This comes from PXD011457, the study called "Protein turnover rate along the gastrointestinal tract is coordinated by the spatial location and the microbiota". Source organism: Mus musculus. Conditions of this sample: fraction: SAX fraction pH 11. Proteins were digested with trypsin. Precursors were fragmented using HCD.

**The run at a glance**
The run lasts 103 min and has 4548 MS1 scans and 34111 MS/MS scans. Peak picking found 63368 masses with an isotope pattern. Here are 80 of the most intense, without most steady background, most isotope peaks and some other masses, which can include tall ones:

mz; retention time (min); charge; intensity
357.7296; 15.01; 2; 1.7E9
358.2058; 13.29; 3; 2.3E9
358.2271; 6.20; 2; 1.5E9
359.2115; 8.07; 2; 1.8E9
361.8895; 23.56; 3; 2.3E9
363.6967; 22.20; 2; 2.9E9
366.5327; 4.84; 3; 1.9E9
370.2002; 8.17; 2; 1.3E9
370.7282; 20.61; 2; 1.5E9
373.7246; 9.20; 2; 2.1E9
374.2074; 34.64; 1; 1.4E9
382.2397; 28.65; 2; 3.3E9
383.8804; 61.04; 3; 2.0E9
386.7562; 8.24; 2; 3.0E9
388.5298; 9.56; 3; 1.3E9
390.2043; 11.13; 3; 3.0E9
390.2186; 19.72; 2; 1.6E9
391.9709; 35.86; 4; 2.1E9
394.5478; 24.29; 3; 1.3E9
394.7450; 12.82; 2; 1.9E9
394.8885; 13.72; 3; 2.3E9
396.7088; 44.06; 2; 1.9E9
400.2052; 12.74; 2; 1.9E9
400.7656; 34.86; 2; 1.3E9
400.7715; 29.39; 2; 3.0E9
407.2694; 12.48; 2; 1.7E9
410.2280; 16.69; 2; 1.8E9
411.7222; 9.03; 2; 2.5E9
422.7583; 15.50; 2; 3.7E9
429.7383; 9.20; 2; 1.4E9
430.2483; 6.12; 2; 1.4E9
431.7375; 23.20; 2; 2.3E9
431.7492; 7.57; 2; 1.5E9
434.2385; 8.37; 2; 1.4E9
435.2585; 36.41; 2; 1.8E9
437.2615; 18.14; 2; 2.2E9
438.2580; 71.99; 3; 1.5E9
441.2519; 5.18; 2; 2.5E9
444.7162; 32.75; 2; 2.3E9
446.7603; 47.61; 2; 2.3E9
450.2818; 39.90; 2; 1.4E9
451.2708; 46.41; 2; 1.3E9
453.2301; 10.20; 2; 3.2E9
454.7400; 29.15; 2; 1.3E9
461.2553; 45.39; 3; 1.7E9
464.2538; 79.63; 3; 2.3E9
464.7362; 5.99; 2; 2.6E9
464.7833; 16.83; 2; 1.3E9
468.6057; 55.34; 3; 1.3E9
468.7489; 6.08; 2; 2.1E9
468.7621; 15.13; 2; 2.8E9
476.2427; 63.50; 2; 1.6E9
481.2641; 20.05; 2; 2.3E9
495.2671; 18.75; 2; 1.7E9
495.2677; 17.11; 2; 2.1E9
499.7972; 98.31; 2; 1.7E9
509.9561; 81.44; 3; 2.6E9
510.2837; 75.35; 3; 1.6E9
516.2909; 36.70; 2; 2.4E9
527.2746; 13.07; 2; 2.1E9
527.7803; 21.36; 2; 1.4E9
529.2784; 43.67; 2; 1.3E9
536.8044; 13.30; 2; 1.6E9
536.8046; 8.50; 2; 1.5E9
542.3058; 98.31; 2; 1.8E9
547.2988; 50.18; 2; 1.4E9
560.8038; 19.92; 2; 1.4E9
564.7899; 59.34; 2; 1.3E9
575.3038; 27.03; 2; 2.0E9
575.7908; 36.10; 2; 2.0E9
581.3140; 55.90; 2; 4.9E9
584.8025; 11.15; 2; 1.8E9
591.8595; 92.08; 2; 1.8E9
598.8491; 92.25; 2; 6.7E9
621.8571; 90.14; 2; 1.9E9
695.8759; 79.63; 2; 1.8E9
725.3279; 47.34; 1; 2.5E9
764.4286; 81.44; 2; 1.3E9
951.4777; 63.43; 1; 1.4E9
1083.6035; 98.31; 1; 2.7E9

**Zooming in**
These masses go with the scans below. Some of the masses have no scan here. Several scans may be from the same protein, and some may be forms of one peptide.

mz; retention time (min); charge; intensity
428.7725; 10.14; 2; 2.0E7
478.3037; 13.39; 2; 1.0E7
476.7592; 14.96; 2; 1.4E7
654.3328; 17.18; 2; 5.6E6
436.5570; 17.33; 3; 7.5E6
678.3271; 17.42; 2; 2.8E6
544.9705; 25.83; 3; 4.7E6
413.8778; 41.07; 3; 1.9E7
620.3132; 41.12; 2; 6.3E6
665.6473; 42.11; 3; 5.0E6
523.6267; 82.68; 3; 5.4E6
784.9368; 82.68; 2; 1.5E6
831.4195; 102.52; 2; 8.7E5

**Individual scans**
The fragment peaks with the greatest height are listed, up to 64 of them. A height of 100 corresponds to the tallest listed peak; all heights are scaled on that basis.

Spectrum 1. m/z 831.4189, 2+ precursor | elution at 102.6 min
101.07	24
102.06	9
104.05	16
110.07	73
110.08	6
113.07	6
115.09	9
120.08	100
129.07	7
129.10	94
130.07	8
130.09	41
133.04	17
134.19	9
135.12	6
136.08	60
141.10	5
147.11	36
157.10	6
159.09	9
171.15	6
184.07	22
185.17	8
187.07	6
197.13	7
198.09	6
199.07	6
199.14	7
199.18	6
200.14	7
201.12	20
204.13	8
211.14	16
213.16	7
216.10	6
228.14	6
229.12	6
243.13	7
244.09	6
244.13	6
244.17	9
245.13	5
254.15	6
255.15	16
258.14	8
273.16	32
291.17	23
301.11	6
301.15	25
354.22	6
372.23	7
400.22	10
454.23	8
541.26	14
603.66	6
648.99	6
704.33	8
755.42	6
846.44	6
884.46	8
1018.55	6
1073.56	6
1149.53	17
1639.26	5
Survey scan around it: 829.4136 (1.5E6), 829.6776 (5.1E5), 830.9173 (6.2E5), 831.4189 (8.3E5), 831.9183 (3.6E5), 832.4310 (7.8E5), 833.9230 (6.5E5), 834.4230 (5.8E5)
Plausible peptides: no reliable match

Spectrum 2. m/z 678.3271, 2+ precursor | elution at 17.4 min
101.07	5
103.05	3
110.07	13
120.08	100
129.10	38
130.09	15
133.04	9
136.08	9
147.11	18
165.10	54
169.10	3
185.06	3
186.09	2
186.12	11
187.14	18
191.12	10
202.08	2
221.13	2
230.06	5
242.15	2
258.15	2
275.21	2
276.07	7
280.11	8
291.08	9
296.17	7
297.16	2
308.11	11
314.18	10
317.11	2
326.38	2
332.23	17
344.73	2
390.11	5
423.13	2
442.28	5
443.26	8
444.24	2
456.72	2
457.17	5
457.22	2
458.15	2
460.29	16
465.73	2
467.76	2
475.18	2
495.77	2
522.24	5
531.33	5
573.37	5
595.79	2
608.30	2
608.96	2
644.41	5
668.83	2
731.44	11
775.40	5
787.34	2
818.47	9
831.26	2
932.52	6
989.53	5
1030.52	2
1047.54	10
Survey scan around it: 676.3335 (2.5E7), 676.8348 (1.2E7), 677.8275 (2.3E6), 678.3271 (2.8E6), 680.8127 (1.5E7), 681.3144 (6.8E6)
Plausible peptides: {"FC[+57.0215]DNSSAIQGKK picked at isotope +1": 0.99}
Source protein: Phosphoribosylformylglycinamidine synthase (Pfas, Q5SUR0)
Ions assigned: {"120.08": "immonium F", "129.10": "y1-H2O", "147.11": "y1", "332.23": "y3", "460.29": "y4", "130.09": "y1-NH3", "308.11": "b2", "731.44": "y7", "186.12": "internal-GK", "1047.54": "y10", "314.18": "internal-QGK", "818.47": "y8", "133.04": "immonium C(cam)", "443.26": "y4-NH3", "280.11": "a2", "276.07": "internal-C[+57.0215]D", "932.52": "y9", "101.07": "immonium Q", "573.37": "y5", "442.28": "y4-H2O", "390.11": "internal-C[+57.0215]DN", "644.41": "y6", "423.13": "b3", "275.21": "y2", "1030.52": "y10-NH3", "186.09": "internal-QG", "242.15": "internal-IQ", "202.08": "internal-NS", "317.11": "internal-DNS"}

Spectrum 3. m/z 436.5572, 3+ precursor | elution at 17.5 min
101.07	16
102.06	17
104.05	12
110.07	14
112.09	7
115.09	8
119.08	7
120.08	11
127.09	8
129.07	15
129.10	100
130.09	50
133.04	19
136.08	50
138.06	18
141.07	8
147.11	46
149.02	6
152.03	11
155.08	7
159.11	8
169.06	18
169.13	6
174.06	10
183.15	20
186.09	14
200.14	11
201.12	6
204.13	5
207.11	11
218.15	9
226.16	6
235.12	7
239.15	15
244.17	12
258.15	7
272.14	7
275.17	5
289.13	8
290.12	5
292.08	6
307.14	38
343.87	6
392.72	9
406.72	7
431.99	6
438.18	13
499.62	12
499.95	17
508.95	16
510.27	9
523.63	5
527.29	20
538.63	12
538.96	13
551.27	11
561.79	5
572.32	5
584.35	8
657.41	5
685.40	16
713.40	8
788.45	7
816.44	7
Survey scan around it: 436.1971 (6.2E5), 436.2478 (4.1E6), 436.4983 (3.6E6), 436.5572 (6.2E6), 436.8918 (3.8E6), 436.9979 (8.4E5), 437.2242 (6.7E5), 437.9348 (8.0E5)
Plausible peptides: {"GQTQRSVLMC[+57.0215]K": 0.99}
Source protein: Mitochondrial Rho GTPase 2 (Rhot2, Q8JZN7)
Ions assigned: {"129.10": "y1-H2O", "130.09": "y1-NH3", "147.11": "y1", "307.14": "y2", "133.04": "immonium C(cam)", "169.06": "b2-NH3", "101.07": "immonium Q", "186.09": "b2", "438.18": "y3", "104.05": "immonium M", "551.27": "y4", "289.13": "y2-H2O", "112.09": "immonium R-NH3", "290.12": "y2-NH3", "561.79": "y9²⁺"}

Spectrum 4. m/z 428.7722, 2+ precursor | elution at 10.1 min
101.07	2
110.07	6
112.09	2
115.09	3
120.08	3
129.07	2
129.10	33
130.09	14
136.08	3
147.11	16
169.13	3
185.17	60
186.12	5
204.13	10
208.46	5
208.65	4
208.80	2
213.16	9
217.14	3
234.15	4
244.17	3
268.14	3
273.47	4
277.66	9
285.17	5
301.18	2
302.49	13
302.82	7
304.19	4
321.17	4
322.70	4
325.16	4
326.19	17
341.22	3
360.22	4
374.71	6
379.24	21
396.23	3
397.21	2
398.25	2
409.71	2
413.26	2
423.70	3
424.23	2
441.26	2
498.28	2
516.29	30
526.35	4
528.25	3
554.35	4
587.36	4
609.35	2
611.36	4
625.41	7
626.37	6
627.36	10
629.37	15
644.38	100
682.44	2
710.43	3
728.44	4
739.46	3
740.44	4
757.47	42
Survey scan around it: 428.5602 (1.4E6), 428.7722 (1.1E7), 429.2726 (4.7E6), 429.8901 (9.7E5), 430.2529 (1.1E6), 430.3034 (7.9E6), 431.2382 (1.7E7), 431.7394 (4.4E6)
Plausible peptides: {"VLGARGVGK": 0.99}
Source protein: Mitochondrial Rho GTPase 2 (Rhot2, Q8JZN7) (or a close relative)
Ions assigned: {"644.38": "y7", "185.17": "a2", "757.47": "y8", "129.10": "y1-H2O", "379.24": "y8²⁺", "147.11": "y1", "130.09": "y1-NH3", "627.36": "y7-NH3", "204.13": "y2", "213.16": "b2", "186.12": "y2-H2O", "285.17": "internal-GAR", "360.22": "y4", "526.35": "a6", "740.44": "y8-NH3", "322.70": "y7²⁺", "554.35": "b6", "587.36": "y6", "710.43": "b8", "341.22": "b4", "398.25": "internal-LGAR", "129.07": "internal-GA", "682.44": "a8", "101.07": "internal-GA-CO", "112.09": "immonium R-NH3"}

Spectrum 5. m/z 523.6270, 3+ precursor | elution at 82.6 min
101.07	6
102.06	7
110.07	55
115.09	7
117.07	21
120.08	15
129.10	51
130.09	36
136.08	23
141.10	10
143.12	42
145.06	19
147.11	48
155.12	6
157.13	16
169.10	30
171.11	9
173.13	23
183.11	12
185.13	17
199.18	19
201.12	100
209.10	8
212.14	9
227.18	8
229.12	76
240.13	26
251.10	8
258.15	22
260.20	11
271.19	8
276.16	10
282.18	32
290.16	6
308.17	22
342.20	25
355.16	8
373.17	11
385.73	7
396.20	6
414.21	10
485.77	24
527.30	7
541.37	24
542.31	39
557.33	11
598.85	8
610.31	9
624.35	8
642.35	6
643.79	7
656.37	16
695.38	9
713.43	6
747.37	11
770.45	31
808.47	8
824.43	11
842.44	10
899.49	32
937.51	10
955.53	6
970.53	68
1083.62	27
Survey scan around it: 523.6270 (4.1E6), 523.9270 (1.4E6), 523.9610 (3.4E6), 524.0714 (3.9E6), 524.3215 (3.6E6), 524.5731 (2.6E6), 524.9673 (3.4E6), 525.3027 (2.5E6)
Plausible peptides: {"GSIDILAEGRPALEK": 0.99}
Source protein: Phosphoribosylformylglycinamidine synthase (Pfas, Q5SUR0)
Ions assigned: {"970.53": "y9", "129.10": "y1-H2O", "147.11": "y1", "542.31": "y10²⁺", "130.09": "y1-NH3", "899.49": "y8", "282.18": "internal-PAL", "770.45": "y7", "1083.62": "y10", "240.13": "b3-H2O", "342.20": "internal-IDI", "485.77": "y9²⁺", "258.15": "b3", "117.07": "a2", "145.06": "b2", "656.37": "y12²⁺", "557.33": "y5", "373.17": "b4", "414.21": "internal-AEGR", "276.16": "y2", "355.16": "b4-H2O", "598.85": "y11²⁺", "102.06": "immonium E", "385.73": "y7²⁺", "713.43": "y6"}

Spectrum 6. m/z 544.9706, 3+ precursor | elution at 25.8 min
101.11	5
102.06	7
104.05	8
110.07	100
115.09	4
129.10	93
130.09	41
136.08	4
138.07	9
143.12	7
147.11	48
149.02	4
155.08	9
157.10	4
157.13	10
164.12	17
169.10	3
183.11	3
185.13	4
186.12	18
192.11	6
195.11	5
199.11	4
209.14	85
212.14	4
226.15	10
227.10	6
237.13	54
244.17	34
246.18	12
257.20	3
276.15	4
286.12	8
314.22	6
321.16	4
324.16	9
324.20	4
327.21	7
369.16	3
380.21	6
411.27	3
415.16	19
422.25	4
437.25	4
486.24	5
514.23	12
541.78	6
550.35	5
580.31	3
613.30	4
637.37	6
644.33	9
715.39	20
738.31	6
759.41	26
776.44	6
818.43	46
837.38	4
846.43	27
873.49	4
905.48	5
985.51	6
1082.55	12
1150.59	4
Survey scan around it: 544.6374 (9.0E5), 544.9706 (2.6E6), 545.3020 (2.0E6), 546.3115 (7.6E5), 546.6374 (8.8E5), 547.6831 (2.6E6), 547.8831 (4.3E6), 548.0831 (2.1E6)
Plausible peptides: {"HVGKKPPEPGMEVVK picked at isotope +1": 0.99}
Source protein: Phosphoribosylformylglycinamidine synthase (Pfas, Q5SUR0)
Ions assigned: {"110.07": "immonium H", "129.10": "y1-H2O", "209.14": "a2", "237.13": "b2", "147.11": "y1", "130.09": "y1-NH3", "759.41": "y7", "415.16": "internal-EPGM", "186.12": "internal-GK", "1082.55": "y10", "246.18": "y2", "514.23": "internal-PGMEV", "226.15": "internal-KP", "155.08": "internal-PG", "644.33": "b12²⁺", "324.16": "internal-PPE", "104.05": "immonium M", "286.12": "internal-PGM", "102.06": "immonium E", "227.10": "internal-PE", "314.22": "internal-GKK", "541.78": "y10²⁺", "985.51": "y9", "380.21": "y7²⁺", "195.11": "internal-PP", "101.11": "immonium K", "550.35": "b5", "422.25": "b4", "437.25": "b8²⁺", "873.49": "b8", "199.11": "internal-PE-CO", "613.30": "internal-PGMEVV", "157.10": "internal-VG", "324.20": "b6²⁺", "276.15": "b3-H2O", "411.27": "internal-GKKP", "257.20": "internal-KK"}

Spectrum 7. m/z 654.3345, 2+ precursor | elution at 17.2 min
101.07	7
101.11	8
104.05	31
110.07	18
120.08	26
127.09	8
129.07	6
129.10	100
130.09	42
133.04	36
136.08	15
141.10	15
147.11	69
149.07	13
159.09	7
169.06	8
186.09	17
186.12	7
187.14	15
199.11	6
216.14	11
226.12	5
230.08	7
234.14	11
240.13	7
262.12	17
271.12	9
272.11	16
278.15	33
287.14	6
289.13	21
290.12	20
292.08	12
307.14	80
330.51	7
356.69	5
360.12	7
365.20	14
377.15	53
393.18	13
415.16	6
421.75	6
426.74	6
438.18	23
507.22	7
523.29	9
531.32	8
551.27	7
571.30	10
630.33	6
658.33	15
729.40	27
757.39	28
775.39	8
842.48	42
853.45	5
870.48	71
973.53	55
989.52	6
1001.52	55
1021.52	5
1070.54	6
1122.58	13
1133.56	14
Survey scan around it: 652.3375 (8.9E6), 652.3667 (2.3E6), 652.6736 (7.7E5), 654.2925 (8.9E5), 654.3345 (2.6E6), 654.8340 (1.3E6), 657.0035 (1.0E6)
Same neutral mass as scan 3, in a different charge state and at about the same time. Shared peaks include scan 3's b2, y1, y2, y3 and y4.
Plausible peptides: {"GQTQRSVLMC[+57.0215]K": 0.99}
Source protein: Mitochondrial Rho GTPase 2 (Rhot2, Q8JZN7)
Ions assigned: {"129.10": "y1-H2O", "307.14": "y2", "870.48": "b8", "147.11": "y1", "1001.52": "b9", "973.53": "a9", "130.09": "y1-NH3", "842.48": "a8", "133.04": "immonium C(cam)", "104.05": "immonium M", "757.39": "b7", "729.40": "a7", "438.18": "y3", "289.13": "y2-H2O", "290.12": "y2-NH3", "186.09": "b2", "658.33": "b6", "1122.58": "y9", "292.08": "internal-MC[+57.0215]", "571.30": "b5", "169.06": "b2-NH3", "101.11": "immonium K", "551.27": "y4", "101.07": "immonium Q", "426.74": "b8-H2O²⁺", "287.14": "b3", "630.33": "a6", "1021.52": "y8", "853.45": "b8-NH3"}

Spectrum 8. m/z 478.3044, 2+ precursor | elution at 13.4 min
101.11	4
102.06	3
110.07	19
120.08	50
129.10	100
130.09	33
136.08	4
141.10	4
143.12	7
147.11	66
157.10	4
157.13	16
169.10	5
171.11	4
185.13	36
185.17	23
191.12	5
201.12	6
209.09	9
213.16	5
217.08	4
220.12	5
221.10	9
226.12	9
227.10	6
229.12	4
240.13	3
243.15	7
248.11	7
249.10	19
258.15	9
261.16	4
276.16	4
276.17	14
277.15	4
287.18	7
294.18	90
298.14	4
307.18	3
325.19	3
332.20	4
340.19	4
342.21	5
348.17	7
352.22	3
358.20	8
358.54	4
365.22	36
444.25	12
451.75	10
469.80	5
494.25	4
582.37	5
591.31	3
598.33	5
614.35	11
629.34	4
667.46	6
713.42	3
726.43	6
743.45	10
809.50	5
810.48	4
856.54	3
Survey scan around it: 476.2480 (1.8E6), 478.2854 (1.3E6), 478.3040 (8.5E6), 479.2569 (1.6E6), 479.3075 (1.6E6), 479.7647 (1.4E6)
Plausible peptides: {"VIVRNLNK": 0.99}
Source protein: Ribonucleoside-diphosphate reductase large subunit (Rrm1, P07742)
Ions assigned: {"129.10": "y1-H2O", "147.11": "y1", "130.09": "y1-NH3", "185.17": "a2", "743.45": "y6", "243.15": "y2-H2O", "726.43": "y6-NH3", "213.16": "b2", "582.37": "b5", "809.50": "b7", "469.80": "precursor-NH3²⁺", "261.16": "y2", "101.11": "immonium K", "856.54": "y7"}

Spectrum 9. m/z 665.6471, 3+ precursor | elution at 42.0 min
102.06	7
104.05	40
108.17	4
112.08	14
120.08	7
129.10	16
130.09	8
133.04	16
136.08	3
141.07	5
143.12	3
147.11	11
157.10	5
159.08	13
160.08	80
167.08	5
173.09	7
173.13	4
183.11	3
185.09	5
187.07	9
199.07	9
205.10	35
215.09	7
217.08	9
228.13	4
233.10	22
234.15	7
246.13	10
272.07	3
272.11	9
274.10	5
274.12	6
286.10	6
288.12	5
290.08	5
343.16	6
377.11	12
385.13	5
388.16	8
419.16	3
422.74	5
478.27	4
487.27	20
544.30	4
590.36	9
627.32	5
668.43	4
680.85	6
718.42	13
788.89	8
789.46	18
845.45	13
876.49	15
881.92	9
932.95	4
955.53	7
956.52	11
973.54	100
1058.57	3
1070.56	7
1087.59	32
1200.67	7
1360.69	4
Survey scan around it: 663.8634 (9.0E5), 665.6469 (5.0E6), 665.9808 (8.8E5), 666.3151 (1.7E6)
Plausible peptides: {"MTGESEC[+57.0215]LNPSAQSRISK": 0.99}
Source protein: STE20-like serine/threonine-protein kinase (Slk, O54988)
Ions assigned: {"973.54": "y9", "104.05": "immonium M", "205.10": "a2", "1087.59": "y10", "233.10": "b2", "487.27": "y9²⁺", "789.46": "y7", "129.10": "y1-H2O", "133.04": "immonium C(cam)", "876.49": "y8", "159.08": "internal-TG", "718.42": "y6", "377.11": "internal-SEC[+57.0215]", "147.11": "y1", "956.52": "y9-NH3", "246.13": "internal-C[+57.0215]L-CO", "590.36": "y5", "187.07": "internal-GE", "217.08": "internal-ES", "881.92": "y16²⁺", "272.11": "b3-H2O", "199.07": "internal-ES-H2O", "788.89": "y14²⁺", "130.09": "y1-NH3", "388.16": "internal-C[+57.0215]LN", "234.15": "y2", "1200.67": "y11", "1070.56": "y10-NH3", "955.53": "y9-H2O", "102.06": "immonium E", "215.09": "b2-H2O", "274.12": "internal-C[+57.0215]L", "680.85": "y12²⁺", "274.10": "internal-GES", "157.10": "internal-PS-CO", "185.09": "internal-PS", "288.12": "internal-TGE", "627.32": "internal-PSAQSR", "141.07": "internal-TG-H2O", "167.08": "internal-PS-H2O", "290.08": "internal-EC[+57.0215]", "1360.69": "y12", "478.27": "y9-H2O²⁺", "544.30": "y10²⁺", "228.13": "internal-LN", "272.07": "internal-EC[+57.0215]-H2O", "419.16": "b4"}

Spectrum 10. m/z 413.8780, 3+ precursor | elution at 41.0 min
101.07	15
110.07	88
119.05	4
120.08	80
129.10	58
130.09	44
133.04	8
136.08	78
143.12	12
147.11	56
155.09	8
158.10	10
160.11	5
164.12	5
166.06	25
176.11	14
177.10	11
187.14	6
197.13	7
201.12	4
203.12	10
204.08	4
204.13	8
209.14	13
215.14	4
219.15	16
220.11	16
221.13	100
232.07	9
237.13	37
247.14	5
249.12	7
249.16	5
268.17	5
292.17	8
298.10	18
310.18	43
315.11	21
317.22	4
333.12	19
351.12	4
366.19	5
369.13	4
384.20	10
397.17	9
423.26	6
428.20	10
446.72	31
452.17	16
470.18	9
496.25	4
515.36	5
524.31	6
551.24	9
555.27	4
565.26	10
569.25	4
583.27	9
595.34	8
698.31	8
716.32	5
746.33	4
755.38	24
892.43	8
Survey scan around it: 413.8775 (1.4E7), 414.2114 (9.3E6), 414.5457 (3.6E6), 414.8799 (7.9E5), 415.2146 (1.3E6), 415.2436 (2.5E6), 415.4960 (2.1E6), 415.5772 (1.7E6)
Plausible peptides: {"TFVHC[+57.0215]ATIYK": 0.99}
Source protein: Mitochondrial Rho GTPase 2 (Rhot2, Q8JZN7)
Ions assigned: {"221.13": "a2", "110.07": "immonium H", "120.08": "immonium F", "136.08": "immonium Y", "129.10": "y1-H2O", "147.11": "y1", "130.09": "y1-NH3", "310.18": "y2", "237.13": "internal-VH", "446.72": "y7²⁺", "755.38": "y6", "315.11": "internal-C[+57.0215]AT-H2O", "333.12": "internal-C[+57.0215]AT", "298.10": "internal-HC[+57.0215]", "219.15": "internal-FV-CO", "209.14": "internal-VH-CO", "384.20": "internal-FVH", "397.17": "internal-VHC[+57.0215]", "470.18": "internal-HC[+57.0215]AT", "232.07": "internal-C[+57.0215]A", "292.17": "y2-H2O", "698.31": "b6-H2O", "595.34": "y5", "133.04": "immonium C(cam)", "892.43": "y7", "249.12": "b2", "197.13": "internal-TI-H2O", "524.31": "y4", "187.14": "internal-TI-CO", "423.26": "y3", "247.14": "internal-FV", "716.32": "b6", "204.08": "internal-C[+57.0215]A-CO", "369.13": "internal-HC[+57.0215]A", "215.14": "internal-TI", "496.25": "y8²⁺"}

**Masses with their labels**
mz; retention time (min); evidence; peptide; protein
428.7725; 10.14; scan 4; VLGARGVGK; Rhot2 (or a close relative)
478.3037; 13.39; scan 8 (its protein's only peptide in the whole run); VIVRNLNK; Rrm1 (rests on one peptide)
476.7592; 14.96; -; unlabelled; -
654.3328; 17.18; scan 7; GQTQRSVLMC[+57.0215]K; Rhot2
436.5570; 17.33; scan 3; GQTQRSVLMC[+57.0215]K; Rhot2
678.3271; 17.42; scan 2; FC[+57.0215]DNSSAIQGKK picked at isotope +1; Pfas
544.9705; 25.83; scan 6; HVGKKPPEPGMEVVK picked at isotope +1; Pfas
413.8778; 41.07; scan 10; TFVHC[+57.0215]ATIYK; Rhot2
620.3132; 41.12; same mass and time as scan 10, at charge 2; TFVHC[+57.0215]ATIYK; Rhot2
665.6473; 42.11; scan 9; MTGESEC[+57.0215]LNPSAQSRISK; Slk
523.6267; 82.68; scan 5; GSIDILAEGRPALEK; Pfas
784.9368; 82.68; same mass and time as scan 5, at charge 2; GSIDILAEGRPALEK; Pfas
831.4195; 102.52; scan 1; unlabelled; -

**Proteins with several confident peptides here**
- Scans 2, 5 and 6: 3 peptides of Phosphoribosylformylglycinamidine synthase (Pfas, Q5SUR0). These scans cover residues 172-186, 269-280 and 437-451 of its 1337 residues.
- Scans 3, 4, 7 and 10: 3 peptides of Mitochondrial Rho GTPase 2 (Rhot2, Q8JZN7). These scans cover residues 411-430 and 502-511 of its 620 residues. 1 of the peptides could also come from a close relative.